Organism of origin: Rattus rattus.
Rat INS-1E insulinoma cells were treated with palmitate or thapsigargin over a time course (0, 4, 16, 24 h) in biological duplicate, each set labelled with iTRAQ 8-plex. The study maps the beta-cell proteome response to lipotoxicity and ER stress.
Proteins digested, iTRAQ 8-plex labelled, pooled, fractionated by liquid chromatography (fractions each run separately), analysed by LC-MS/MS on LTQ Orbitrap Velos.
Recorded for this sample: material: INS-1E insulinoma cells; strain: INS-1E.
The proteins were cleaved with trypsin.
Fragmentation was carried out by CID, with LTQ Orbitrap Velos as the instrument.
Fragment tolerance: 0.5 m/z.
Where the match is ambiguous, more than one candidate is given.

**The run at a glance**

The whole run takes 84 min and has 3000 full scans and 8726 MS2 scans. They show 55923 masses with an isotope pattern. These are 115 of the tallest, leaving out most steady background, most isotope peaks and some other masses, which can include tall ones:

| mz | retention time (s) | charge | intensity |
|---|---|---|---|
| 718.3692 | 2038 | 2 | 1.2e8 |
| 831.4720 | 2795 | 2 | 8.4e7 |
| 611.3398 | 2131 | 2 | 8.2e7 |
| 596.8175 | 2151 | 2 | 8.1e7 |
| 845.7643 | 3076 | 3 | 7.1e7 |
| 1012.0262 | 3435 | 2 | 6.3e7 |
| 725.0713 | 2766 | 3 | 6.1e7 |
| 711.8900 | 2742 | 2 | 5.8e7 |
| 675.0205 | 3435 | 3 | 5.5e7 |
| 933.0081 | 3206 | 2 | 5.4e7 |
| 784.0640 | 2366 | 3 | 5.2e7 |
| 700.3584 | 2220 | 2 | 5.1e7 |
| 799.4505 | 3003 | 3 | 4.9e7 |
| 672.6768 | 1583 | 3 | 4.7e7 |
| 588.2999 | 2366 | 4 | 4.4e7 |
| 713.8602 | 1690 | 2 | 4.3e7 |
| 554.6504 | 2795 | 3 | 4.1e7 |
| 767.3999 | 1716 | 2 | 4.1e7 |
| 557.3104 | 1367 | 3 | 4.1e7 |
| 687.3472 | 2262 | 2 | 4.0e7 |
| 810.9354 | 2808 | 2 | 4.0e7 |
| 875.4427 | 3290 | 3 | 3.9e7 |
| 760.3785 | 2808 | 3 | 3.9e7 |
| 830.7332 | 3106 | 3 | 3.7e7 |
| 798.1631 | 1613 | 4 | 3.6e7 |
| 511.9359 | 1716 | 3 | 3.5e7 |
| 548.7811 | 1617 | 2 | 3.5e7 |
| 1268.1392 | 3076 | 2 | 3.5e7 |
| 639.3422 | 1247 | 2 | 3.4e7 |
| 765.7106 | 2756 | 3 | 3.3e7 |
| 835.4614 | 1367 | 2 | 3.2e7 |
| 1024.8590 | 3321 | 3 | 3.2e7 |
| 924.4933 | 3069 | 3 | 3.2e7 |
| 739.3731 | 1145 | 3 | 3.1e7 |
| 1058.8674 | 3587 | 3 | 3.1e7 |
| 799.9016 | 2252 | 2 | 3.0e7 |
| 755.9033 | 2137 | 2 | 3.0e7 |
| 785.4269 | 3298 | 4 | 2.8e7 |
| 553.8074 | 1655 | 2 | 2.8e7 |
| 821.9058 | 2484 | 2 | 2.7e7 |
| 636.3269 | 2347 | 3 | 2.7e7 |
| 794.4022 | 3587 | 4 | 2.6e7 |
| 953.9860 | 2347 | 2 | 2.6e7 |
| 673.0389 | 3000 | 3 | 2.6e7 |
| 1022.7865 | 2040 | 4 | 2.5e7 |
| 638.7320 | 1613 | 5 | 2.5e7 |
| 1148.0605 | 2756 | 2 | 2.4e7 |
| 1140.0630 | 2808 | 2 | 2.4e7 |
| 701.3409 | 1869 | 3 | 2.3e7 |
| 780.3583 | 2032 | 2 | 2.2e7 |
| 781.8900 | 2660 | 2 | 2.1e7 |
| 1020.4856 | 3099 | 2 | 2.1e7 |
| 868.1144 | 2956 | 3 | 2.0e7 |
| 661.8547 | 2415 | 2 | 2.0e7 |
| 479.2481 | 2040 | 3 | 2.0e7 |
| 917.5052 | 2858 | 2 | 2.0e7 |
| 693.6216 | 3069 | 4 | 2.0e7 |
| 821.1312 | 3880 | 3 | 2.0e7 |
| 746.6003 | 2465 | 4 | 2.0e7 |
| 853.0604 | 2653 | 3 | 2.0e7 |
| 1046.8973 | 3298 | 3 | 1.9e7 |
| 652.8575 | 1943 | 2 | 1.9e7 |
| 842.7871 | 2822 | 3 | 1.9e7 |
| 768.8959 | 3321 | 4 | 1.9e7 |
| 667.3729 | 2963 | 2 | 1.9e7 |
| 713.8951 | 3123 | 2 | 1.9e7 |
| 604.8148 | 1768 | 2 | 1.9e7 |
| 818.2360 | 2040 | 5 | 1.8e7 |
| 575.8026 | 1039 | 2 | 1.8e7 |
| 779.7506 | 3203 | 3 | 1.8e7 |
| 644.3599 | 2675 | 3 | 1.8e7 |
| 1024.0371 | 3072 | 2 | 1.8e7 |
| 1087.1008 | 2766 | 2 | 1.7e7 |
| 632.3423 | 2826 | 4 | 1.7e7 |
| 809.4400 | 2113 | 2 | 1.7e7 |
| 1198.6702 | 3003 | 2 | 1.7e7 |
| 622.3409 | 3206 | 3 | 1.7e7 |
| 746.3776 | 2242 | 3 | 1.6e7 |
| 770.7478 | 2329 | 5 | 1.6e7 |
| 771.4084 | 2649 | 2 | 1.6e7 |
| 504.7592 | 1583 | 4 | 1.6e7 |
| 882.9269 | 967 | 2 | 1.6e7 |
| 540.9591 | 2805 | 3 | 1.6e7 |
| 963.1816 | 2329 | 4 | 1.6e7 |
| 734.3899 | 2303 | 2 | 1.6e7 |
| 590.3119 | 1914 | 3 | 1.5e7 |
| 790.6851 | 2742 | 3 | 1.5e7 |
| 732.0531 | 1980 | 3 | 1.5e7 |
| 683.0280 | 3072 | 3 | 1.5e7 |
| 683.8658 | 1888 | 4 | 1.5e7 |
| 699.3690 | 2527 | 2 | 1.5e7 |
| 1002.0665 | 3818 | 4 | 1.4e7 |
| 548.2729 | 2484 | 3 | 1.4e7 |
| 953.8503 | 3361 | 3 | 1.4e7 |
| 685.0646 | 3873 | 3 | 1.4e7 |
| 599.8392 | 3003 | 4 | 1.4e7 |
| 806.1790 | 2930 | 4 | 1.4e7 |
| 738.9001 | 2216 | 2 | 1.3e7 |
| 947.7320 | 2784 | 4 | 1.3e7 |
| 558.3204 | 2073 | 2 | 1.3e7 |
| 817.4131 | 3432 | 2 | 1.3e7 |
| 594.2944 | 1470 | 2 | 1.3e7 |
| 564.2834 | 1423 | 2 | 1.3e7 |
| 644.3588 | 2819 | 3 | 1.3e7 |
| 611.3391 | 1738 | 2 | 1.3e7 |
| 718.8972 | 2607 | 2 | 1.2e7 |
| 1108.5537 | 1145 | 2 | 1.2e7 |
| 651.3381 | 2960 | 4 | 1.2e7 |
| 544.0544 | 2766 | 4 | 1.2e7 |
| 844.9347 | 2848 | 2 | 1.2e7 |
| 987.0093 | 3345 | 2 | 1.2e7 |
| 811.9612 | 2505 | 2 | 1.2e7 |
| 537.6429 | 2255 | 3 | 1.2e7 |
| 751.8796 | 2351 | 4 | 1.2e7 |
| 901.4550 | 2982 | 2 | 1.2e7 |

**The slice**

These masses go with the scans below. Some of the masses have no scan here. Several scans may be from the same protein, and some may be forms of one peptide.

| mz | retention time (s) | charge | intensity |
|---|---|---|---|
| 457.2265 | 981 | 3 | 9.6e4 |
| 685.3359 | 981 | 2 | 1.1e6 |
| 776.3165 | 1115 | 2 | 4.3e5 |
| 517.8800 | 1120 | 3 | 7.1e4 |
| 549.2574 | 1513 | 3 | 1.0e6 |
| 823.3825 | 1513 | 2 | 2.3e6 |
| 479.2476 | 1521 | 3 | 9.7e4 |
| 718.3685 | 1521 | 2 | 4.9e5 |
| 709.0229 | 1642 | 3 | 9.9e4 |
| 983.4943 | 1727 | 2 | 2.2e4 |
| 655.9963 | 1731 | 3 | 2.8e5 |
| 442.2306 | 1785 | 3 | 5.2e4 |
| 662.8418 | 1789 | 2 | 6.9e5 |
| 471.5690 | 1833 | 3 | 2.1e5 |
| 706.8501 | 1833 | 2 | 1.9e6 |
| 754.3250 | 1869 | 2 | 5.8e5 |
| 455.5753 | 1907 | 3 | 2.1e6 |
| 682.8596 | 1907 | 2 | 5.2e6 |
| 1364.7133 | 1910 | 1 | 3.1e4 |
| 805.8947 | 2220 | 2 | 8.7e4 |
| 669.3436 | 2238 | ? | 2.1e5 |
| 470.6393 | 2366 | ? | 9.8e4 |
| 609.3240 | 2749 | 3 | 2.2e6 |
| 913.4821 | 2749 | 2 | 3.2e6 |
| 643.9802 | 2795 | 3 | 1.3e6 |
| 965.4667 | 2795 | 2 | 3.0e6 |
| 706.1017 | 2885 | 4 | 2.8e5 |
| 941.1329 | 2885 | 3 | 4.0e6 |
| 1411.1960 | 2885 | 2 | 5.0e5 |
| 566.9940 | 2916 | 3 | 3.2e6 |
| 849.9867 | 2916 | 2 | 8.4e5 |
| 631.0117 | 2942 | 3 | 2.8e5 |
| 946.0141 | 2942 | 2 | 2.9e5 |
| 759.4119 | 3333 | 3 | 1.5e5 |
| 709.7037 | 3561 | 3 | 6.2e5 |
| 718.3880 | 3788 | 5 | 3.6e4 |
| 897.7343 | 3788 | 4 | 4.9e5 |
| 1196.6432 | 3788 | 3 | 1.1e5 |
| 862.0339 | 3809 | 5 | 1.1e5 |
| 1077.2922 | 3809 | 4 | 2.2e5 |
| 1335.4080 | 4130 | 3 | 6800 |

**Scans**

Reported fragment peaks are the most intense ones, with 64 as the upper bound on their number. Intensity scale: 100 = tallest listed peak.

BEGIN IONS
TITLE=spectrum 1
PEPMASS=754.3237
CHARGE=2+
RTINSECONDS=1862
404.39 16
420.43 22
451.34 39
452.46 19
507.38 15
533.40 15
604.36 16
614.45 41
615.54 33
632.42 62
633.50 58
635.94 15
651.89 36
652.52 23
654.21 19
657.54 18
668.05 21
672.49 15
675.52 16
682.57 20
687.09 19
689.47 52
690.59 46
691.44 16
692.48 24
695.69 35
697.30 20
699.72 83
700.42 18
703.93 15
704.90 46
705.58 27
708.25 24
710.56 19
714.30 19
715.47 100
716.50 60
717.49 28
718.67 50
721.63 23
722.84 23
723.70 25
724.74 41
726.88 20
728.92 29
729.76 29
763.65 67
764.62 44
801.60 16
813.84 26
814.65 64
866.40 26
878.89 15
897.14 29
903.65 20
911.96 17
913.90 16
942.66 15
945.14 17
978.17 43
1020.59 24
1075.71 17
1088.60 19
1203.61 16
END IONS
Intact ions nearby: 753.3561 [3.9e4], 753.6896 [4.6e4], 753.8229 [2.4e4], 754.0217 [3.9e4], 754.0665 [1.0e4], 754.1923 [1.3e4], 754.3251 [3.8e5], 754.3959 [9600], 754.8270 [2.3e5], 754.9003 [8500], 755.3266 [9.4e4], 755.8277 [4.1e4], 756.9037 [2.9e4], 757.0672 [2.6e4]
Assignment: no reliable match

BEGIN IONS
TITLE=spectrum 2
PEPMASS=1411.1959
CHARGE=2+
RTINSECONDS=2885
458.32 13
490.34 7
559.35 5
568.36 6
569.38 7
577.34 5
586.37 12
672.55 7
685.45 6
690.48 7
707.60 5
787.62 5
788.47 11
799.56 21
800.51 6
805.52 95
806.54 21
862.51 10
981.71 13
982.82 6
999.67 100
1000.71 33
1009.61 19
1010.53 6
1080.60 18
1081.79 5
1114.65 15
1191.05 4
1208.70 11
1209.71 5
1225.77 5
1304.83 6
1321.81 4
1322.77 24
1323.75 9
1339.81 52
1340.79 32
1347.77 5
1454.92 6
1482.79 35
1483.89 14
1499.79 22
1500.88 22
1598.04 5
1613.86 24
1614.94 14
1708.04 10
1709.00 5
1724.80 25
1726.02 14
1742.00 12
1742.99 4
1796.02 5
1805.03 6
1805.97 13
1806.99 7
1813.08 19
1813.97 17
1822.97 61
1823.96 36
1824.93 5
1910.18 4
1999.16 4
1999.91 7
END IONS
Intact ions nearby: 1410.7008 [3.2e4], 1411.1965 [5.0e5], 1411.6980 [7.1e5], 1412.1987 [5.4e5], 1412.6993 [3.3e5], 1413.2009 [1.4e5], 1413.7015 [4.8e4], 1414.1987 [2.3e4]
Assignment: (itraq8)-ANSLDGFAQNC(cam)PQDSINVQPVSR
Confidence in the match: very strong, 99%
Annotation: y4 = 458.32, y5 = 586.37, y6 = 685.45, y7 = 799.56, y9 = 999.67, y10 = 1114.65, y12 = 1339.81, y13 = 1499.79, y14 = 1613.86, y15 = 1742.00, y16 = 1813.08, b2 = 490.34, b3 = 577.34, b4 = 690.48, b5 = 805.52, b6 = 862.51, b7 = 1009.61, b8 = 1080.60, b9 = 1208.70, b10 = 1322.77, b11 = 1482.79, b13 = 1708.04, b14 = 1822.97, y5-H2O = 568.36, y5-NH3 = 569.38, y11-NH3 = 1225.77, y12-H2O = 1321.81, y15-NH3 = 1724.80, y16-NH3 = 1796.02, y18-H2O = 1999.16, b3-H2O = 559.35, b4-H2O = 672.55, b5-H2O = 787.62, b5-NH3 = 788.47, b10-H2O = 1304.83, b14-H2O = 1805.03, b14-NH3 = 1805.97, a7 or y9-H2O = 981.71, y7 isotope = 800.51, b5 isotope = 806.54, y9 isotope = 1000.71, b7 isotope = 1010.53, b8 isotope = 1081.79, b9 isotope = 1209.71, b10 isotope = 1323.75, y12 isotope = 1340.79, b11 isotope = 1483.89, y13 isotope = 1500.88, y14 isotope = 1614.94, b13 isotope = 1709.00, y15 isotope = 1742.99, b14-NH3 isotope = 1806.99, y16 isotope = 1813.97, b14 isotope = 1823.96

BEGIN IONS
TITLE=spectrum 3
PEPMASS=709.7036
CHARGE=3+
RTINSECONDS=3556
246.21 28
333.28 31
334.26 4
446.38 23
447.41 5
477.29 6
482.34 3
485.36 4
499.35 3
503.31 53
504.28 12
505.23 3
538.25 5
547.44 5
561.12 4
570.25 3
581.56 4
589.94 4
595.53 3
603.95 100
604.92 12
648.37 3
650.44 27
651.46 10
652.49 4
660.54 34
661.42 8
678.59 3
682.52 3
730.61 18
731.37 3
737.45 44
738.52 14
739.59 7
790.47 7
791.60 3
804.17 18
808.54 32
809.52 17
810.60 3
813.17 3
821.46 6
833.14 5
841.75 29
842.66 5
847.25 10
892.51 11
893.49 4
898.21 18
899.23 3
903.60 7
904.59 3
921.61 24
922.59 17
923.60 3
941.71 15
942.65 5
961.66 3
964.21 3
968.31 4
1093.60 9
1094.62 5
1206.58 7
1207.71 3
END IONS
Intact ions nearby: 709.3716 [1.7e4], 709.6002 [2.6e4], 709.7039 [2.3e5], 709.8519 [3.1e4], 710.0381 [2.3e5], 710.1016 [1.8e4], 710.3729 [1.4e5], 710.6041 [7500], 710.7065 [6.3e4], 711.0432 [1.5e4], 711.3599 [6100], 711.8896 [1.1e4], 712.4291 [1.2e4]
Assignment: (itraq8)-GDTDQASNILASFGLSAR
Confidence in the match: very strong, 99%
Annotation: y2 = 246.21, y3 = 333.28, y4 = 446.38, y5 = 503.31, y6 = 650.44, y7 = 737.45, y8 = 808.54, y9 = 921.61, b2 = 477.29, b5 = 821.46, b6 = 892.51, b8 = 1093.60, b9 = 1206.58, b9++ = 603.95, b10++ = 660.54, b13++ = 813.17, b14++ = 841.75, b15++ = 898.21, b16++ = 941.71, y5-H2O = 485.36, y8-H2O = 790.47, y9-H2O = 903.60, b12-H2O++ = 730.61, b13-H2O++ = 804.17, y4 isotope = 447.41, y5 isotope = 504.28, y6 isotope = 651.46, y7 isotope = 738.52, y8-H2O isotope = 791.60, y8 isotope = 809.52, b6 isotope = 893.49, y9 isotope = 922.59, b8 isotope = 1094.62, b9 isotope = 1207.71

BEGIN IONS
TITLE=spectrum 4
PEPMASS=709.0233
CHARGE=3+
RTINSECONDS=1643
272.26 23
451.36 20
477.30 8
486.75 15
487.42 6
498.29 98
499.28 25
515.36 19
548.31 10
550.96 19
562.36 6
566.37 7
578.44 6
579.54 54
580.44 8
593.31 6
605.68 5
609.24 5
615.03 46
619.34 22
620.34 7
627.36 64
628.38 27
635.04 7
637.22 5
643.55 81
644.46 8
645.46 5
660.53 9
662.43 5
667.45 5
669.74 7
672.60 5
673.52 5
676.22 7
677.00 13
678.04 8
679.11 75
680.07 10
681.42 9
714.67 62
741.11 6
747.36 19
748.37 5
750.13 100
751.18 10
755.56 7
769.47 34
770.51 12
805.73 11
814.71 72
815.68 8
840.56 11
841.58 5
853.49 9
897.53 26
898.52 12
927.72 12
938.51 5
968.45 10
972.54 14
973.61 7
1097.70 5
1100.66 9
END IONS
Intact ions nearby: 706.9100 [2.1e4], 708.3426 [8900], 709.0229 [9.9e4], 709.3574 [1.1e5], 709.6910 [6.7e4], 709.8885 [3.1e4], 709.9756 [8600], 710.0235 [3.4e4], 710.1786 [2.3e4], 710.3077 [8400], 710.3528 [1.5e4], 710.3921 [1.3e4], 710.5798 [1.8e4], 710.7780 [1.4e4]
Assignment: (itraq8)-GDAAAGPGAGAGAGAAAEPEPR
Confidence in the match: very strong, 99%
Annotation: y2 = 272.26, y4 = 498.29, y5 = 627.36, y7 = 769.47, y8 = 840.56, y9 = 897.53, y10 = 968.45, b2 = 477.30, b3 = 548.31, b4 = 619.34, b6 = 747.36, b8++ = 451.36, b9 = 972.54, b9++ = 486.75, b10++ = 515.36, b11 = 1100.66, b11++ = 550.96, b12++ = 579.54, b13++ = 615.03, b14++ = 643.55, b15++ = 679.11, b16++ = 714.67, b17++ = 750.13, b18++ = 814.71, b20++ = 927.72, y5-H2O = 609.24, b17-H2O++ = 741.11, a5 = 662.43, y4 isotope = 499.28, b4 isotope = 620.34, y5 isotope = 628.38, b6 isotope = 748.37, y7 isotope = 770.51, y8 isotope = 841.58, y9 isotope = 898.52, b9 isotope = 973.61

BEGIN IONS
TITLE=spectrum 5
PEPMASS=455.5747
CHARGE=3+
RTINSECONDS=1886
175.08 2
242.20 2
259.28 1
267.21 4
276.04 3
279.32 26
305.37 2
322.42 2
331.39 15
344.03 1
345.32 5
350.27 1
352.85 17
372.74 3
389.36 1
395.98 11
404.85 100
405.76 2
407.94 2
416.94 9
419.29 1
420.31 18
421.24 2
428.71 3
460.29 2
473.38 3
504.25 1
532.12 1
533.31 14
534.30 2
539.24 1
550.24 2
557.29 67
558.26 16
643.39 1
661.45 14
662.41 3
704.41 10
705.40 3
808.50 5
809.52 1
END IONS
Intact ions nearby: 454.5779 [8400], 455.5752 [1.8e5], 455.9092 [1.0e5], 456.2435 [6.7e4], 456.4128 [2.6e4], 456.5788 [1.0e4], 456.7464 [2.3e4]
Assignment: (itraq8)-DIQM(ox)PDGIR
Confidence in the match: very strong, 99%
Annotation: y3 = 345.32, y4 = 460.29, y5 = 557.29, y5++ = 279.32, y6 = 704.41, y6++ = 352.85, y7++ = 416.94, y8++ = 473.38, b1 = 420.31, b2 = 533.31, b2++ = 267.21, b3 = 661.45, b3++ = 331.39, b4 = 808.50, b4++ = 404.85, y7-H2O++ = 407.94, b4-H2O++ = 395.98, b1 isotope = 421.24, b2 isotope = 534.30, y5 isotope = 558.26, b3 isotope = 662.41, y6 isotope = 705.40, b4 isotope = 809.52

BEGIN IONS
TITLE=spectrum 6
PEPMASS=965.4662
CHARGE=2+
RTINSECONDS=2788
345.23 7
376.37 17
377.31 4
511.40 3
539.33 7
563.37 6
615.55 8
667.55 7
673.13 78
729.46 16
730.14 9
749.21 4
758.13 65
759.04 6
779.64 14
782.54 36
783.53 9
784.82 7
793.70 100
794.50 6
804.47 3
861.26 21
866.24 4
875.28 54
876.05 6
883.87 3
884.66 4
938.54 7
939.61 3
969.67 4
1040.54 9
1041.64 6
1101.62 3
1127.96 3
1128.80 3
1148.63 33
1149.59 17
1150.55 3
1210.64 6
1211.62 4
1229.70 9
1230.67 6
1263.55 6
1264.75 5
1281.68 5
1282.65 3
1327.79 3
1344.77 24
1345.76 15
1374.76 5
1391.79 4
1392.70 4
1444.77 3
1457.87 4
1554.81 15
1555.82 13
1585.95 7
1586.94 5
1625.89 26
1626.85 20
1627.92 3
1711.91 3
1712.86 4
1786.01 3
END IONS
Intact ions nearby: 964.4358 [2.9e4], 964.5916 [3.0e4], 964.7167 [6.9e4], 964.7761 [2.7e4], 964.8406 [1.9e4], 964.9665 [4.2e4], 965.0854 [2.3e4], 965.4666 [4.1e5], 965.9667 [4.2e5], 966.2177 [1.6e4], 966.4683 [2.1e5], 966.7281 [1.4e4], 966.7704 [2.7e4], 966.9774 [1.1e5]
Assignment: (itraq8)-AYQDRYQDLGAYY
Confidence in the match: very strong, 99%
Annotation: y2 = 345.23, y9 = 1148.63, y10 = 1263.55, y11 = 1391.79, y12 = 1554.81, b1 = 376.37, b2 = 539.33, b3 = 667.55, b4 = 782.54, b5 = 938.54, b6 = 1101.62, b7 = 1229.70, b8 = 1344.77, b8++ = 673.13, b9 = 1457.87, b9++ = 729.46, b10++ = 758.13, b11 = 1585.95, b11++ = 793.70, b12++ = 875.28, y11-NH3 = 1374.76, b8-NH3 = 1327.79, a2 = 511.40, b1 isotope = 377.31, b4 isotope = 783.53, b5 isotope = 939.61, y9 isotope = 1149.59, b7 isotope = 1230.67, y10 isotope = 1264.75, b8 isotope = 1345.76, y11 isotope = 1392.70, y12 isotope = 1555.82, b11 isotope = 1586.94

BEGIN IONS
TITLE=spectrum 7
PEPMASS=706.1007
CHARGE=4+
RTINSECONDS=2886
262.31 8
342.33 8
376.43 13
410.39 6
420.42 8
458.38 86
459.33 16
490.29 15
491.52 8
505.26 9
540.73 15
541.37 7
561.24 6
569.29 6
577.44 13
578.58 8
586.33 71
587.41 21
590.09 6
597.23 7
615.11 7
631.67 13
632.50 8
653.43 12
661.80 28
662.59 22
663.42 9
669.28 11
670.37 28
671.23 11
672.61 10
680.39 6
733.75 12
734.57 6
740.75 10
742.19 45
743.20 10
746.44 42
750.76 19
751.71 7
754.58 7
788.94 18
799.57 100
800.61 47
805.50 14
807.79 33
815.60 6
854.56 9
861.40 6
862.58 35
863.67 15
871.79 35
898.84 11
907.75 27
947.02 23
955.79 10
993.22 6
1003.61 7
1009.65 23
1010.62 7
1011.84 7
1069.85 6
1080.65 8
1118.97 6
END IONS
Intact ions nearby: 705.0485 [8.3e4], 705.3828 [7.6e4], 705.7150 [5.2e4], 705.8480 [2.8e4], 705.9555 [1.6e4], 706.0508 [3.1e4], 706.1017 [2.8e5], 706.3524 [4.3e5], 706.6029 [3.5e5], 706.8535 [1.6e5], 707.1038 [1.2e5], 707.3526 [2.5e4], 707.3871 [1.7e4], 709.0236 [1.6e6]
The same neutral mass as scan 2, at another charge and at about the same time. Shared peaks include scan 2's b3, b5, b6, b7, b8, y4, y5 and y7.
Assignment: (itraq8)-ANSLDGFAQNC(cam)PQDSINVQPVSR
Confidence in the match: very strong, 99%
Annotation: y2 = 262.31, y4 = 458.38, y5 = 586.33, y7 = 799.57, y12++ = 670.37, y13++ = 750.76, y14++ = 807.79, y15++ = 871.79, b1 = 376.43, b2 = 490.29, b3 = 577.44, b5 = 805.50, b6 = 862.58, b7 = 1009.65, b8 = 1080.65, b11++ = 742.19, b13++ = 854.56, b15++ = 955.79, y4 isotope = 459.33, y5 isotope = 587.41, y7 isotope = 800.61, b6 isotope = 863.67, b7 isotope = 1010.62

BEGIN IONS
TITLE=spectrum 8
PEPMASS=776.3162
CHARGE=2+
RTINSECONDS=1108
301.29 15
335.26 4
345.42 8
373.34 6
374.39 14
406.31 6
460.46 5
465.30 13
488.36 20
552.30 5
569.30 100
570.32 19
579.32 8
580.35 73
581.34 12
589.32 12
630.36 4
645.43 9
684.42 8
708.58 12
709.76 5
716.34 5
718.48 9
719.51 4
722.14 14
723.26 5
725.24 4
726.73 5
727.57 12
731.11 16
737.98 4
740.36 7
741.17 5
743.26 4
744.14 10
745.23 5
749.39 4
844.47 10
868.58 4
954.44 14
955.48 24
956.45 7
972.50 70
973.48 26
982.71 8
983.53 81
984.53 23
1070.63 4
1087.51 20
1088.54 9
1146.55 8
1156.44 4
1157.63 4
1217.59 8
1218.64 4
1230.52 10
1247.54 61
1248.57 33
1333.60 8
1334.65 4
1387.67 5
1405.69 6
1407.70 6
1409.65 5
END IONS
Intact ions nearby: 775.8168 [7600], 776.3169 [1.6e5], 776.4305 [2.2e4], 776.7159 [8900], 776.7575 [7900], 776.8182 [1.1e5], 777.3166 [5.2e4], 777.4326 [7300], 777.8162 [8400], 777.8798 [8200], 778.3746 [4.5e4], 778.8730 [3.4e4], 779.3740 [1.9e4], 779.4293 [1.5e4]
Assignment: (itraq8)-C(cam)DQC(cam)DYAC(cam)R
Confidence in the match: very strong, 99%
Annotation: y2 = 335.26, y3 = 406.31, y4 = 569.30, y5 = 684.42, y6 = 844.47, y7 = 972.50, y8 = 1087.51, b1 = 465.30, b2 = 580.35, b3 = 708.58, b4 = 868.58, b5 = 983.53, b6 = 1146.55, b7 = 1217.59, y7-H2O = 954.44, y7-NH3 or a5 = 955.48, y4 isotope = 570.32, b2 isotope = 581.34, b3 isotope = 709.76, y7 isotope = 973.48, b5 isotope = 984.53, y8 isotope = 1088.54, b7 isotope = 1218.64

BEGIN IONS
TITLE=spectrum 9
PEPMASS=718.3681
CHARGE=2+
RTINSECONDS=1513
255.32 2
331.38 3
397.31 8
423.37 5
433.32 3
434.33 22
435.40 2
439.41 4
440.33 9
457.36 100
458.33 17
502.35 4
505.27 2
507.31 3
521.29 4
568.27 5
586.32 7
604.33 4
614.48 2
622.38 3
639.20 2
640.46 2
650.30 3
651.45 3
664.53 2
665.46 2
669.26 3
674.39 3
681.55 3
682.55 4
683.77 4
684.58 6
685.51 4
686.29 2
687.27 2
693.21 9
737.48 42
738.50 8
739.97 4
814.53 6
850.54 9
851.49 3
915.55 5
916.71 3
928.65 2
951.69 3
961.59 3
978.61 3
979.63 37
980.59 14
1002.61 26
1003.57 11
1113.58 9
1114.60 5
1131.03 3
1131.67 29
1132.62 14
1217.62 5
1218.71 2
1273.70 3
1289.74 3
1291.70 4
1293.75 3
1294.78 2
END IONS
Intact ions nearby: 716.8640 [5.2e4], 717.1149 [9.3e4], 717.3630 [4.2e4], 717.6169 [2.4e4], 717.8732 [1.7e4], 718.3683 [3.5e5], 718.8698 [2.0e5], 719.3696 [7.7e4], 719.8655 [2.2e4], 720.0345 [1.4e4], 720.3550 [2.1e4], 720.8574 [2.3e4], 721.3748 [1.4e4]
Assignment: (itraq8)-ESTDLEPGAGR
Confidence in the match: very strong, 99%
Annotation: y5 = 457.36, y6 = 586.32, y8 = 814.53, y9 = 915.55, y10 = 1002.61, b1 = 434.33, b2 = 521.29, b3 = 622.38, b4 = 737.48, b5 = 850.54, b6 = 979.63, y5-NH3 = 440.33, y7-H2O = 681.55, y7-NH3 = 682.55, b3-H2O = 604.33, b6-H2O = 961.59, b1 isotope = 435.40, b4 isotope = 738.50, b5 isotope = 851.49, y9 isotope = 916.71, b6 isotope = 980.59, y10 isotope = 1003.57

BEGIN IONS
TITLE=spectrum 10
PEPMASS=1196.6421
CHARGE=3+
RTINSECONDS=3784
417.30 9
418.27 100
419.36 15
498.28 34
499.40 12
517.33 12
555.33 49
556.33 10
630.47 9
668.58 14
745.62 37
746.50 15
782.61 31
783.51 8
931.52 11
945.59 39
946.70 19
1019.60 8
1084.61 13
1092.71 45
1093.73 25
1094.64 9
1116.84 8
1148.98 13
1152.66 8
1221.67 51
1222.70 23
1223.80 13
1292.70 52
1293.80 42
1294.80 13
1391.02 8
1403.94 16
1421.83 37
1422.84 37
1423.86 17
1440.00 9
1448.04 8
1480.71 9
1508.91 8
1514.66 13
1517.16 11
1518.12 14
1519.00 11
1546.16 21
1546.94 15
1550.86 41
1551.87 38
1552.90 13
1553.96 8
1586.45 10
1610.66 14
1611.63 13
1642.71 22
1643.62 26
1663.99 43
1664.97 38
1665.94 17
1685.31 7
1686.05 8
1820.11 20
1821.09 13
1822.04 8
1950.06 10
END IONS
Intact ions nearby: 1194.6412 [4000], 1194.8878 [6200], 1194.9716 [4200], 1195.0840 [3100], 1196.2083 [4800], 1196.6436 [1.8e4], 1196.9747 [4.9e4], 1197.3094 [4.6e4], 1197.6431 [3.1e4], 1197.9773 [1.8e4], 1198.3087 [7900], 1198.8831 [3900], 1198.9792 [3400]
Assignment: (itraq8)-LVLDK(itraq8)DM(ox)AEEGVLEEAEFYNIGPLIR
Confidence in the match: very strong, 99%
Annotation: y4 = 498.28, y5 = 555.33, y6 = 668.58, y7 = 782.61, y8 = 945.59, y9 = 1092.71, y10 = 1221.67, y11 = 1292.70, y12 = 1421.83, y13 = 1550.86, y14 = 1663.99, y16 = 1820.11, b1 = 418.27, b2 = 517.33, b3 = 630.47, b4 = 745.62, b7 = 1440.00, b13++ = 1019.60, b19++ = 1403.94, b21++ = 1517.16, b22++ = 1546.16, b15++ or y20++ = 1148.98, b1 isotope = 419.36, y5 isotope = 556.33, b4 isotope = 746.50, y7 isotope = 783.51, y8 isotope = 946.70, y9 isotope = 1093.73, y10 isotope = 1222.70, y11 isotope = 1293.80, y13 isotope = 1551.87, y14 isotope = 1664.97, y16 isotope = 1821.09

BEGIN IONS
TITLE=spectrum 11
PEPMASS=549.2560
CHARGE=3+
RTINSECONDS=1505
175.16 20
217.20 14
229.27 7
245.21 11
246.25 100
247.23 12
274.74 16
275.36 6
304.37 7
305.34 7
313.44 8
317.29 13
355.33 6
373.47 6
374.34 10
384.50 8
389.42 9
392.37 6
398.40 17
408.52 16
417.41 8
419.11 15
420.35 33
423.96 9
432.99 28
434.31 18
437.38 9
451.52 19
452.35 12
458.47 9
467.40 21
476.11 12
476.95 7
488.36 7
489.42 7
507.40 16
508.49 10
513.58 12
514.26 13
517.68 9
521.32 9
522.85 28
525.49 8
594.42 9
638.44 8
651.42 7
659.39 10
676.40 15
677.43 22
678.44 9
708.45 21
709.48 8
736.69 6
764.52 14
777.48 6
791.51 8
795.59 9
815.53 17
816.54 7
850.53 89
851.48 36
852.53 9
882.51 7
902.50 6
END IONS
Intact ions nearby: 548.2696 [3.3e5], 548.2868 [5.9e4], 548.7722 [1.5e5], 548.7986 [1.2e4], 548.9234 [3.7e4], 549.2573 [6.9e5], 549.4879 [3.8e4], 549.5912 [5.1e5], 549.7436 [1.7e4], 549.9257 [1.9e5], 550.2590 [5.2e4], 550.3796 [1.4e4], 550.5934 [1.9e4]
Assignment: (itraq8)-SDSGGSSSEPFER
Confidence in the match: very strong, 99%
Annotation: y1 = 175.16, y2 = 304.37, y4++ = 274.74, y5 = 677.43, y6 = 764.52, b1 = 392.37, b2 = 507.40, b3 = 594.42, b4 = 651.42, b5 = 708.45, b6 = 795.59, b6++ = 398.40, b7 = 882.51, b12++ = 736.69, y3-NH3 = 434.31, y5-H2O = 659.39, b6-H2O = 777.48, b6-H2O++ = 389.42, b7-H2O++ = 432.99, y5 isotope = 678.44, b5 isotope = 709.48

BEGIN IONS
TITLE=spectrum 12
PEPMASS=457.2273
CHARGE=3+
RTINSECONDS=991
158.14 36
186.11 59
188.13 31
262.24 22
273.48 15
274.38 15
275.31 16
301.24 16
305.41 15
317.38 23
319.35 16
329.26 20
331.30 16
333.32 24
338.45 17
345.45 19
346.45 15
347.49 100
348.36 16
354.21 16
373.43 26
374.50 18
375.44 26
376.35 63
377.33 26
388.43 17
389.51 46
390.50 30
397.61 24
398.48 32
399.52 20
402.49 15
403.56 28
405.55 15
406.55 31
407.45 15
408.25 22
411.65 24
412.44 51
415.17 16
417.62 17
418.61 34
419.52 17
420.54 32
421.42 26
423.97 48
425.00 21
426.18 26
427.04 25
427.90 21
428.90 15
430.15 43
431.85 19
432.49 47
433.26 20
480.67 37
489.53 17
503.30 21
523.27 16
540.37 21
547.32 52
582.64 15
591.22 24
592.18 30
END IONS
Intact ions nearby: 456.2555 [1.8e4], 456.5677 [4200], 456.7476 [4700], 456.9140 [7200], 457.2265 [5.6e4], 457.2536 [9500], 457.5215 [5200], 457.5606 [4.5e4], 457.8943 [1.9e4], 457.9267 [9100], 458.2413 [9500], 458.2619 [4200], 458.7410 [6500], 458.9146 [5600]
Assignment: (itraq8)-AM(ox)NGESLDGR
Confidence in the match: strong, 95%
Annotation: y3 = 347.49, y5 = 547.32, y5++ = 274.38, b1 = 376.35, b2 = 523.27, b5++ = 412.44

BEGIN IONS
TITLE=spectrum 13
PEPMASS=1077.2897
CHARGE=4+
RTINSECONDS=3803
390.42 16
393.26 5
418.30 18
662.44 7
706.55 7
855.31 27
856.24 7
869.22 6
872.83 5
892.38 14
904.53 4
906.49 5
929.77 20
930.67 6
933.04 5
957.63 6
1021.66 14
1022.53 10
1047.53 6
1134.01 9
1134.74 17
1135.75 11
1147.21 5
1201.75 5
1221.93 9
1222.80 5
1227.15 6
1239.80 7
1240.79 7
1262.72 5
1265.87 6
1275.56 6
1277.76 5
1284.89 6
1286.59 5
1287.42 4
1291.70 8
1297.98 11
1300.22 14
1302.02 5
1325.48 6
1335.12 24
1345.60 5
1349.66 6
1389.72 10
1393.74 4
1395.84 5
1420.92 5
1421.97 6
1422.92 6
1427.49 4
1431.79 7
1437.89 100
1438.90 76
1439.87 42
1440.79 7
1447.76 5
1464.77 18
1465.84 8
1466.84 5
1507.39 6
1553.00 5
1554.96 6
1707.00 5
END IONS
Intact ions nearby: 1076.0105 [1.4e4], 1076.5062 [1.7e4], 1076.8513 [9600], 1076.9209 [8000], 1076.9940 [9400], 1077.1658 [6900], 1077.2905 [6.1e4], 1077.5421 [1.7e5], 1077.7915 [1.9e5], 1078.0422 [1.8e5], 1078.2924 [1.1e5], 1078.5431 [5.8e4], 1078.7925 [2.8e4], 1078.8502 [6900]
Assignment: (itraq8)-LC(cam)QGEELQSDRDETGAYLIDRDPTYFGPILNFLR
Confidence in the match: very strong, 99%
Annotation: y5 = 662.44, y7 = 872.83, y8 = 929.77, y10 = 1239.80, y12 = 1437.89, y13 = 1553.00, y14++ = 855.31, y21++ = 1221.93, y22++ = 1286.59, y24++ = 1421.97, b3 = 706.55, b5 = 892.38, b6 = 1021.66, b7 = 1134.74, b8 = 1262.72, b9 = 1349.66, b10 = 1464.77, b13++ = 933.04, y12-NH3 = 1420.92, b10-NH3 = 1447.76, a1 = 390.42, b1 or y3-NH3 = 418.30, y19-H2O++ or y19-NH3++ = 1134.01, y8 isotope = 930.67, b6 isotope = 1022.53, b7 isotope = 1135.75, y10 isotope = 1240.79, y12 isotope = 1438.90, b10 isotope = 1465.84

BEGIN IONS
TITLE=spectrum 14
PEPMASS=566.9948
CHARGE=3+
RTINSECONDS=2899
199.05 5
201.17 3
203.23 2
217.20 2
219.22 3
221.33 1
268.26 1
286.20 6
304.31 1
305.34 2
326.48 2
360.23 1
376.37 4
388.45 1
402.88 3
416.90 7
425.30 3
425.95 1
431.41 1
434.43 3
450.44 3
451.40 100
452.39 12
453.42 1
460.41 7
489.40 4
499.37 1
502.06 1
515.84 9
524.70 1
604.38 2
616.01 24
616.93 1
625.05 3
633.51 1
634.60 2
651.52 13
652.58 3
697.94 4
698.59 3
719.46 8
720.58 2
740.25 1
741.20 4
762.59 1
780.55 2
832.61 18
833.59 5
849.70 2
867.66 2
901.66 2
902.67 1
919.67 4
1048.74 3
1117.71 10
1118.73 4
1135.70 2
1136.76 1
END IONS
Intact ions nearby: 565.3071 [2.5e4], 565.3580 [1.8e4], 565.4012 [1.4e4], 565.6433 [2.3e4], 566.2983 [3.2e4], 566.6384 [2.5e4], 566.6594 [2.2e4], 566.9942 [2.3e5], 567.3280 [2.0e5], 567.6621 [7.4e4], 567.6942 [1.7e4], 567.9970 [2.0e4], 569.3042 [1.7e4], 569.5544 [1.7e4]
Assignment: (itraq8)-ALDDISESIK(itraq8)
Confidence in the match: very strong, 99%
Annotation: y1 = 451.40, y3 = 651.52, y5 = 867.66, b1 = 376.37, b2 = 489.40, b4 = 719.46, b5 = 832.61, b5++ = 416.90, b6 = 919.67, b6++ = 460.41, b7 = 1048.74, b8 = 1135.70, b9++ = 625.05, y5-H2O++ = 425.30, b6-H2O = 901.66, b7-H2O++ = 515.84, b8-H2O = 1117.71, b9-H2O++ = 616.01, y1 isotope = 452.39, y3 isotope = 652.58, b4 isotope = 720.58, b5 isotope = 833.59, b6-H2O isotope = 902.67, b8-H2O isotope = 1118.73, b8 isotope = 1136.76

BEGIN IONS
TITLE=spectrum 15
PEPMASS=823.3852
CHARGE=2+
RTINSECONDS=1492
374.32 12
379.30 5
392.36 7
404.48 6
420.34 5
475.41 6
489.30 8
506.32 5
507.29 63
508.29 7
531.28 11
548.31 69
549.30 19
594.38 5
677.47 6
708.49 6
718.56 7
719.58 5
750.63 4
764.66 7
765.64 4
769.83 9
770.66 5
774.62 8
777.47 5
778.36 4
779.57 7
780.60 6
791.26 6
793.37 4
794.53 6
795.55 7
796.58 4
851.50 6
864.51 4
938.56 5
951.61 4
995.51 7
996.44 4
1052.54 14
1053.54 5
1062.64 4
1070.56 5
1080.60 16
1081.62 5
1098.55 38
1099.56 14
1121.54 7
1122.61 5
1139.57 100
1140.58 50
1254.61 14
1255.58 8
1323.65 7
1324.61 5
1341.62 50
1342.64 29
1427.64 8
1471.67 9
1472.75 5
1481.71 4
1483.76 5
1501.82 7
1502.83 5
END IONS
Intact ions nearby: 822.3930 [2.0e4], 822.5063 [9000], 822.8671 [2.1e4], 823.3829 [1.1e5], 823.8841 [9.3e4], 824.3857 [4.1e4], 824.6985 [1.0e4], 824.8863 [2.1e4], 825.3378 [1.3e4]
The same neutral mass as scan 11, in a different charge state and at about the same time. Recurring here: scan 11's b1, b2, b3, b5, b6 and y5.
Assignment: (itraq8)-SDSGGSSSEPFER
Confidence in the match: very strong, 99%
Annotation: y4 = 548.31, y5 = 677.47, y7 = 851.50, y8 = 938.56, y9 = 995.51, y10 = 1052.54, y11 = 1139.57, y12 = 1254.61, b1 = 392.36, b2 = 507.29, b3 = 594.38, b5 = 708.49, b6 = 795.55, b9 = 1098.55, b12 = 1471.67, y4-NH3 = 531.28, y11-H2O = 1121.54, b2-H2O = 489.30, b6-H2O = 777.47, b7-H2O = 864.51, b8-H2O = 951.61, b9-H2O = 1080.60, a9 = 1070.56, b2 isotope = 508.29, y4 isotope = 549.30, b6 isotope = 796.58, y9 isotope = 996.44, y10 isotope = 1053.54, b9-H2O isotope = 1081.62, b9 isotope = 1099.56, y11 isotope = 1140.58, y12 isotope = 1255.58, b12 isotope = 1472.75

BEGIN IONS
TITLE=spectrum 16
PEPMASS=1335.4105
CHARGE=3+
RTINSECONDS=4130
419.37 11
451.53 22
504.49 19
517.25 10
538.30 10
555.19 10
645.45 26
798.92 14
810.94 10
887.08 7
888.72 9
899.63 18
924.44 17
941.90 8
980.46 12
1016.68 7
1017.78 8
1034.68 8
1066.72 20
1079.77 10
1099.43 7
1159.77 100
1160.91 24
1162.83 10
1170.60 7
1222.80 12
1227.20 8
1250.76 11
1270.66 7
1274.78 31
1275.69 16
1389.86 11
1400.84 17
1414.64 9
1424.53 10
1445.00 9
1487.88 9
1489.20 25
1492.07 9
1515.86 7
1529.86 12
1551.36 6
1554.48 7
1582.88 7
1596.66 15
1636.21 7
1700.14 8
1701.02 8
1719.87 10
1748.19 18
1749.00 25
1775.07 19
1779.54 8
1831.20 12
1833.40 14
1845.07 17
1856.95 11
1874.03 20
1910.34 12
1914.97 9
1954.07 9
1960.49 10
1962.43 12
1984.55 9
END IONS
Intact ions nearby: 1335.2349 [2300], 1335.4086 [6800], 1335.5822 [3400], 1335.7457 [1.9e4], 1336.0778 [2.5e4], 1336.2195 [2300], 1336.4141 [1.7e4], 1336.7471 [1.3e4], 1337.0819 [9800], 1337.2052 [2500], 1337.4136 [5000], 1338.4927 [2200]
Assignment: no confident match

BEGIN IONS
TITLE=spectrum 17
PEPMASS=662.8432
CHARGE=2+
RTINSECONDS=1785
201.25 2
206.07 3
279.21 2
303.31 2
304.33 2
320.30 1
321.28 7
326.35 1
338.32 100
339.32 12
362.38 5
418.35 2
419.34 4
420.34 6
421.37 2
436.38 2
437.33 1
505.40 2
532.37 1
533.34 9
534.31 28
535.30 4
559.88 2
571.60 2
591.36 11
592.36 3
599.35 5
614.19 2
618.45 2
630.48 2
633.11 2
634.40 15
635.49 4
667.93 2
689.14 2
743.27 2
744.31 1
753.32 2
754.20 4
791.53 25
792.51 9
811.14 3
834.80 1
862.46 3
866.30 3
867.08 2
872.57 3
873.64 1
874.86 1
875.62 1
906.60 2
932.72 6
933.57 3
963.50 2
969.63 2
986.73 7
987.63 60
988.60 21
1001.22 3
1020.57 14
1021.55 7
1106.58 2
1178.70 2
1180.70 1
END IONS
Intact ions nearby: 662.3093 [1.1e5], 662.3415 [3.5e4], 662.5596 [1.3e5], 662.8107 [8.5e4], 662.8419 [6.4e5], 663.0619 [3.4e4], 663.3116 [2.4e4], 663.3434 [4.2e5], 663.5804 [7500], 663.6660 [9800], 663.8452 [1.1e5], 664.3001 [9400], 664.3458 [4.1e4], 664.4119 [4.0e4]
Assignment: (itraq8)-GGDGAPIDYR
Confidence in the match: very strong, 99%
Annotation: y2 = 338.32, y7 = 791.53, y9 = 963.50, b1 = 362.38, b2 = 419.34, b3 = 534.31, b4 = 591.36, b7 = 872.57, b8 = 987.63, y2-NH3 = 321.28, a5 = 634.40, b3 isotope = 535.30, b4 isotope = 592.36, y7 isotope = 792.51, b7 isotope = 873.64, b8 isotope = 988.60

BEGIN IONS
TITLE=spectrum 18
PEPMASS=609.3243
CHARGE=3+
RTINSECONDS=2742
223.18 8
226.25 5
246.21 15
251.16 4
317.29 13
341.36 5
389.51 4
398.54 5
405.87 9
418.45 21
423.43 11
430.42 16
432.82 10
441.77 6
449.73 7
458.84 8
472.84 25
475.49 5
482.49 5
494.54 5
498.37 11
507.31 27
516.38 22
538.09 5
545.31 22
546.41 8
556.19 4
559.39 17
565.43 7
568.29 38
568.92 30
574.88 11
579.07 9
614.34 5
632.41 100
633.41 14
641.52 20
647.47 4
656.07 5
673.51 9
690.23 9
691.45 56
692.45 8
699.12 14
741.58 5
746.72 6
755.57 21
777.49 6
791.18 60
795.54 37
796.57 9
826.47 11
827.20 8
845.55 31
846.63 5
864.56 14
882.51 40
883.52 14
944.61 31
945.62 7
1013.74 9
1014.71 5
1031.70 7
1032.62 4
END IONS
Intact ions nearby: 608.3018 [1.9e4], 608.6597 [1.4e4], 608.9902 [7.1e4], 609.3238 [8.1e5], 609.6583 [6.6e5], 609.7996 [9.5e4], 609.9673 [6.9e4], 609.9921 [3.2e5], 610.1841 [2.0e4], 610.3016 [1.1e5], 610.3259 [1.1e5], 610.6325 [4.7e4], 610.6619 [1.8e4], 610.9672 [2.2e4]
Assignment: (itraq8)-LGDTPGVSYSDIAAR
Confidence in the match: very strong, 99%
Annotation: y2 = 246.21, y3 = 317.29, y4 = 430.42, y5 = 545.31, y6 = 632.41, y7 = 795.54, y7++ = 398.54, y8 = 882.51, y8++ = 441.77, y11++ = 568.29, b1 = 418.45, b2 = 475.49, b4 = 691.45, b6 = 845.55, b6++ = 423.43, b7 = 944.61, b7++ = 472.84, b8 = 1031.70, b8++ = 516.38, b10++ = 641.52, b11++ = 699.12, b12++ = 755.57, b13++ = 791.18, b14++ = 826.47, y6-H2O = 614.34, y7-H2O = 777.49, y8-H2O++ = 432.82, y11-H2O++ = 559.39, b4-H2O = 673.51, b8-H2O++ = 507.31, y5 isotope = 546.41, y6 isotope = 633.41, b4 isotope = 692.45, y7 isotope = 796.57, b6 isotope = 846.63, y8 isotope = 883.52, b7 isotope = 945.62, b8 isotope = 1032.62

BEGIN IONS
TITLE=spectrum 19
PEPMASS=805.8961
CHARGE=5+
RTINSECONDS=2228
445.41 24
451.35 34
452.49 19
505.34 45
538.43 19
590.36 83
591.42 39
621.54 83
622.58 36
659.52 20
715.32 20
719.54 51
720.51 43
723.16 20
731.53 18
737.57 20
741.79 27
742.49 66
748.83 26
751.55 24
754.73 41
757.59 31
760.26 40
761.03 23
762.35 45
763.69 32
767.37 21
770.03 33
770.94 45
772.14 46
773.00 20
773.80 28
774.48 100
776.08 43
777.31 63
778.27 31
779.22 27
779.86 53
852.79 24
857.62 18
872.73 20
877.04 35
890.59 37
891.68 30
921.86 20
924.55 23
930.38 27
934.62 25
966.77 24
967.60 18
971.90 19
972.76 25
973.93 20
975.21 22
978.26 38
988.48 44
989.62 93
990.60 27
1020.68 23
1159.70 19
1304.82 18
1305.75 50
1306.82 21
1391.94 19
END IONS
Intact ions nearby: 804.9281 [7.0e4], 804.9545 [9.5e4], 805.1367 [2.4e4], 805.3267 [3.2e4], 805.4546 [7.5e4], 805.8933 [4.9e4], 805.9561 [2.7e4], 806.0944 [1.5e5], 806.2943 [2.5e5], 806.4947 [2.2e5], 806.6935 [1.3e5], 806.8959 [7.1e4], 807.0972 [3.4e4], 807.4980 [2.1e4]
Assignment: unknown

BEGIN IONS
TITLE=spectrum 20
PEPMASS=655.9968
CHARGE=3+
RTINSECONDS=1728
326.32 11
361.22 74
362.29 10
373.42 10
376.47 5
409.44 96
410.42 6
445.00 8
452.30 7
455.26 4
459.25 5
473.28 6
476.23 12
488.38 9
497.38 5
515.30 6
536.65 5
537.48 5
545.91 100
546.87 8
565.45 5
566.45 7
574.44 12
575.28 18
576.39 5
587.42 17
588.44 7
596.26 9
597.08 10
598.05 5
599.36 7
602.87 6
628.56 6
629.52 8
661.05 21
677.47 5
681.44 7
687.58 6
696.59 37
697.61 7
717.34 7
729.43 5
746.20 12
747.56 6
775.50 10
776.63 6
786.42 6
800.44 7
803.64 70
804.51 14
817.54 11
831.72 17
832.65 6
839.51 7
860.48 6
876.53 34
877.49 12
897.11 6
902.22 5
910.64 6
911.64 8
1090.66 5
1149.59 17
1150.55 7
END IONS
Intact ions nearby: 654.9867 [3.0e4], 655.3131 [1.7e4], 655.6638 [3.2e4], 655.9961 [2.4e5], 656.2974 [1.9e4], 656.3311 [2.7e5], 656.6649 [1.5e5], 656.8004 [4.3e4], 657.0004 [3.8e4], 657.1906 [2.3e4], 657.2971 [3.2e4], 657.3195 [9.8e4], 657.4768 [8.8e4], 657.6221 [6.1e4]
Assignment: (itraq8)-ARLGDASDTEAVDGER
Confidence in the match: very strong, 99%
Annotation: y3 = 361.22, y4 = 476.23, y5 = 575.28, y7 = 775.50, y8 = 876.53, y11 = 1149.59, b5 = 817.54, b5++ = 409.44, b7++ = 488.38, b8 = 1090.66, b8++ = 545.91, b9++ = 596.26, b10++ = 661.05, b11++ = 696.59, b12++ = 746.20, b13++ = 803.64, y4-NH3 = 459.25, b9-H2O++ = 587.42, y3 isotope = 362.29, y5 isotope = 576.39, y7 isotope = 776.63, y8 isotope = 877.49, y11 isotope = 1150.55

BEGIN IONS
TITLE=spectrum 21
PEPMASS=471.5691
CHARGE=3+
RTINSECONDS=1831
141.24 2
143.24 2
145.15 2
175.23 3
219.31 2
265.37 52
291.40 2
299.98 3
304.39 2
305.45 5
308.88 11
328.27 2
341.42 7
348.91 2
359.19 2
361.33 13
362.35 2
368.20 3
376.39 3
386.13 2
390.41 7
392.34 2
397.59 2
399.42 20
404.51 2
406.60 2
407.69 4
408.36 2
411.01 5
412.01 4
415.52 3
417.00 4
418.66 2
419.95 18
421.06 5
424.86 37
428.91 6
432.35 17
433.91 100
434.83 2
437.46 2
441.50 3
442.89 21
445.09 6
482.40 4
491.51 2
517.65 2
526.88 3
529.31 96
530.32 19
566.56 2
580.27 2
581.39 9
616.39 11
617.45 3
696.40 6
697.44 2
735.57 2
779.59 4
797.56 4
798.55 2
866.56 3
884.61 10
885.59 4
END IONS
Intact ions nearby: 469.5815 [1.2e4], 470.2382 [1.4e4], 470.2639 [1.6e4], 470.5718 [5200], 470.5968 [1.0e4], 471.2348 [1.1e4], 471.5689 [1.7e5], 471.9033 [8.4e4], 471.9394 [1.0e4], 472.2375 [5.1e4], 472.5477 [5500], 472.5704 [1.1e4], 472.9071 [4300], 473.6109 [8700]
Assignment: (itraq8)-FEDTSPAGER
Confidence in the match: very strong, 99%
Annotation: y1 = 175.23, y3 = 361.33, y4 = 432.35, y5 = 529.31, y5++ = 265.37, y6 = 616.39, y6++ = 308.88, y7++ = 359.19, y8++ = 417.00, b2 = 581.39, b3 = 696.40, b4 = 797.56, b4++ = 399.42, b5 = 884.61, b5++ = 442.89, b7++ = 526.88, b5-H2O = 866.56, b5-H2O++ = 433.91, y3 isotope = 362.35, y5 isotope = 530.32, y6 isotope = 617.45, b3 isotope = 697.44, b4 isotope = 798.55, b5 isotope = 885.59

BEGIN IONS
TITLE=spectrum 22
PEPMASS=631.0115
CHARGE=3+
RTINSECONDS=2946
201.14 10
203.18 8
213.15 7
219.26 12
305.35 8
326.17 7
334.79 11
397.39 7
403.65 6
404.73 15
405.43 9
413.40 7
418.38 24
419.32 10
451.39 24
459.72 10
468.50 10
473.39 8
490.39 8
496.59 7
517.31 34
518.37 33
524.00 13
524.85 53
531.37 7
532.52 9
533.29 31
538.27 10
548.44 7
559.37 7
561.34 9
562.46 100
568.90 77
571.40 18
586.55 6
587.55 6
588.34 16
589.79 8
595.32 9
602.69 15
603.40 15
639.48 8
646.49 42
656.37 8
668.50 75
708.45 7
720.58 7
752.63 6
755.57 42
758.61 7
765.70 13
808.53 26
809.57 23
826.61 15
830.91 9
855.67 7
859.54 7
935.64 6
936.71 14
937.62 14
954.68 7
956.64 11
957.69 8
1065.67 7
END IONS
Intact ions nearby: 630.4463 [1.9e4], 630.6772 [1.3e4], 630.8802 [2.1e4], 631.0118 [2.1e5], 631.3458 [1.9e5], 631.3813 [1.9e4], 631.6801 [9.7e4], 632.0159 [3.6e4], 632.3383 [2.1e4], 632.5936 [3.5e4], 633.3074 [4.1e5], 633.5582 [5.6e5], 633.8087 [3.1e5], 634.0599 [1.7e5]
Assignment: (itraq8)-IDLYQQASPPDALR
Confidence in the match: very strong, 99%
Annotation: y5 = 571.40, y6 = 668.50, y6++ = 334.79, y7 = 755.57, y8 = 826.61, y9 = 954.68, b1 = 418.38, b3 = 646.49, b5 = 937.62, b6 = 1065.67, b7++ = 568.90, y8-H2O = 808.53, b8-H2O++ = 603.40

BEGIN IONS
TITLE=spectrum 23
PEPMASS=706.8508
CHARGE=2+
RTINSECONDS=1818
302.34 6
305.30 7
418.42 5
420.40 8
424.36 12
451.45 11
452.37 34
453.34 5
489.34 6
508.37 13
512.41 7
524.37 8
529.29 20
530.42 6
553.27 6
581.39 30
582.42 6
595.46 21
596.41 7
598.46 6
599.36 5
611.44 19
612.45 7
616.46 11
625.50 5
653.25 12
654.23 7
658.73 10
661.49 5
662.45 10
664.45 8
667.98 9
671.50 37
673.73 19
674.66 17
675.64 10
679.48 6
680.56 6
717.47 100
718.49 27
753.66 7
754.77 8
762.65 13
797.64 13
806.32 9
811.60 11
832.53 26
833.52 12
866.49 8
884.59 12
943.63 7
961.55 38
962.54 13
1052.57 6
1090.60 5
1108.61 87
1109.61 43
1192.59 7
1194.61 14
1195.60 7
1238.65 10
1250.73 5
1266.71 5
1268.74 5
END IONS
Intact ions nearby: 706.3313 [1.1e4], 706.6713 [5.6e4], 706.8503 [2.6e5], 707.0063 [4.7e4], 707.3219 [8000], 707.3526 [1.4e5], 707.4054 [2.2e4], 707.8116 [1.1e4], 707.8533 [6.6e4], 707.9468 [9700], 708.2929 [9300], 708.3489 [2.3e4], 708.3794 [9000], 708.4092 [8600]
Same neutral mass as scan 21, at another charge and at about the same time. The peaks in common include that scan's b2, b4, b5, y5 and y6.
Assignment: (itraq8)-FEDTSPAGER
Confidence in the match: very strong, 99%
Annotation: y5 = 529.29, y6 = 616.46, y7 = 717.47, y8 = 832.53, y9 = 961.55, b1 = 452.37, b2 = 581.39, b4 = 797.64, b5 = 884.59, b7 = 1052.57, b9 = 1238.65, y5-NH3 = 512.41, y6-H2O = 598.46, y9-H2O = 943.63, b3-NH3 = 679.48, b5-H2O = 866.49, a1 = 424.36, b1 isotope = 453.34, y5 isotope = 530.42, b2 isotope = 582.42, y7 isotope = 718.49, y8 isotope = 833.52, y9 isotope = 962.54

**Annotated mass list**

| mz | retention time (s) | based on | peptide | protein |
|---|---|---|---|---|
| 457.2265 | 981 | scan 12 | (itraq8)-AM(ox)NGESLDGR | Rbm3 |
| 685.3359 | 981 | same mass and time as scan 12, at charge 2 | (itraq8)-AM(ox)NGESLDGR | Rbm3 |
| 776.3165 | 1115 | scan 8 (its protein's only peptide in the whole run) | (itraq8)-C(cam)DQC(cam)DYAC(cam)R | Ctcf (rests on one peptide) |
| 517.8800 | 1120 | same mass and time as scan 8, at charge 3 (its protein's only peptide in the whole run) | (itraq8)-C(cam)DQC(cam)DYAC(cam)R | Ctcf (rests on one peptide) |
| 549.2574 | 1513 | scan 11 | (itraq8)-SDSGGSSSEPFER | Prrc2a |
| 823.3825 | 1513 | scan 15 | (itraq8)-SDSGGSSSEPFER | Prrc2a |
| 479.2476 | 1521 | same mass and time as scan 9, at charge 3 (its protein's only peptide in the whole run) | (itraq8)-ESTDLEPGAGR | Dock8 (rests on one peptide) |
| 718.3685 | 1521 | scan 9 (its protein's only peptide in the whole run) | (itraq8)-ESTDLEPGAGR | Dock8 (rests on one peptide) |
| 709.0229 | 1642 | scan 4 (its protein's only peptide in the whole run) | (itraq8)-GDAAAGPGAGAGAGAAAEPEPR | Nxn (rests on one peptide) |
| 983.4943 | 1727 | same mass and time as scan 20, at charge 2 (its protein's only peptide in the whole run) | (itraq8)-ARLGDASDTEAVDGER | Cep170b (rests on one peptide) |
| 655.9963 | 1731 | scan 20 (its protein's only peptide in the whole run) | (itraq8)-ARLGDASDTEAVDGER | Cep170b (rests on one peptide) |
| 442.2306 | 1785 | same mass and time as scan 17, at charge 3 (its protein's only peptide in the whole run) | (itraq8)-GGDGAPIDYR | Rbm6 (rests on one peptide) |
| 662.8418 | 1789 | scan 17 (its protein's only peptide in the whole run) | (itraq8)-GGDGAPIDYR | Rbm6 (rests on one peptide) |
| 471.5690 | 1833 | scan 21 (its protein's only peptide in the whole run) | (itraq8)-FEDTSPAGER | Trap1 (rests on one peptide) |
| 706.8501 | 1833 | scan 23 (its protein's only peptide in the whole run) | (itraq8)-FEDTSPAGER | Trap1 (rests on one peptide) |
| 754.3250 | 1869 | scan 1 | unknown | - |
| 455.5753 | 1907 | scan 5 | (itraq8)-DIQM(ox)PDGIR | Dync1h1 |
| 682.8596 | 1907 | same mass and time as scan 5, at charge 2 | (itraq8)-DIQM(ox)PDGIR | Dync1h1 |
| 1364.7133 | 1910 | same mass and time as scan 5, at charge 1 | (itraq8)-DIQM(ox)PDGIR | Dync1h1 |
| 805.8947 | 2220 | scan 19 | unknown | - |
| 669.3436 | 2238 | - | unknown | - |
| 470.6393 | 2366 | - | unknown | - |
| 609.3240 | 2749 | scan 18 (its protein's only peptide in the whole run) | (itraq8)-LGDTPGVSYSDIAAR | Vps16 (rests on one peptide) |
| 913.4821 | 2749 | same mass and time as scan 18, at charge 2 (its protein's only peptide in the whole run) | (itraq8)-LGDTPGVSYSDIAAR | Vps16 (rests on one peptide) |
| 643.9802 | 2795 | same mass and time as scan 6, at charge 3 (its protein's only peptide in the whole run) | (itraq8)-AYQDRYQDLGAYY | Ndufb10 (rests on one peptide) |
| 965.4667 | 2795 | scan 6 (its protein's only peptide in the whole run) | (itraq8)-AYQDRYQDLGAYY | Ndufb10 (rests on one peptide) |
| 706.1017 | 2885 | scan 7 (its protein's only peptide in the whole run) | (itraq8)-ANSLDGFAQNC(cam)PQDSINVQPVSR | Sphkap (rests on one peptide) |
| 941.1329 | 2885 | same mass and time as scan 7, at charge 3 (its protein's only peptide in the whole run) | (itraq8)-ANSLDGFAQNC(cam)PQDSINVQPVSR | Sphkap (rests on one peptide) |
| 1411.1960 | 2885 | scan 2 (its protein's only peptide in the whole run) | (itraq8)-ANSLDGFAQNC(cam)PQDSINVQPVSR | Sphkap (rests on one peptide) |
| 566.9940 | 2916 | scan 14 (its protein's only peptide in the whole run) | (itraq8)-ALDDISESIK(itraq8) | Rexo2 (rests on one peptide) |
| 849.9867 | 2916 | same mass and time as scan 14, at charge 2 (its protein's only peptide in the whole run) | (itraq8)-ALDDISESIK(itraq8) | Rexo2 (rests on one peptide) |
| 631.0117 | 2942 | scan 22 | (itraq8)-IDLYQQASPPDALR | Prrc2a |
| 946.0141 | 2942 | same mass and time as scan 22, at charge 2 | (itraq8)-IDLYQQASPPDALR | Prrc2a |
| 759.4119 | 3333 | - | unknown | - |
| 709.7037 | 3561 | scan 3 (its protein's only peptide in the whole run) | (itraq8)-GDTDQASNILASFGLSAR | Matr3 (rests on one peptide) |
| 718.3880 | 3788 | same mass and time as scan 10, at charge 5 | (itraq8)-LVLDK(itraq8)DM(ox)AEEGVLEEAEFYNIGPLIR | Kctd17 |
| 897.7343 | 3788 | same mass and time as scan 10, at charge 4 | (itraq8)-LVLDK(itraq8)DM(ox)AEEGVLEEAEFYNIGPLIR | Kctd17 |
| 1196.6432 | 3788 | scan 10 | (itraq8)-LVLDK(itraq8)DM(ox)AEEGVLEEAEFYNIGPLIR | Kctd17 |
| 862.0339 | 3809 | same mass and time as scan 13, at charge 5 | (itraq8)-LC(cam)QGEELQSDRDETGAYLIDRDPTYFGPILNFLR | Kctd17 |
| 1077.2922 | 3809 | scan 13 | (itraq8)-LC(cam)QGEELQSDRDETGAYLIDRDPTYFGPILNFLR | Kctd17 |
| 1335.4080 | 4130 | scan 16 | unknown | - |

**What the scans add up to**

- Scans 10 and 13: 2 peptides of Potassium channel tetramerization domain containing 17 (Kctd17, A0A8I6AKZ1, Rattus norvegicus). These scans cover residues 102-135 and 139-164 of its 405 residues.
- Scans 11, 15 and 22: 2 peptides of Protein PRRC2A (Prrc2a, Q6MG48, Rattus norvegicus). These scans cover residues 760-772 and 2110-2123 of its 2161 residues.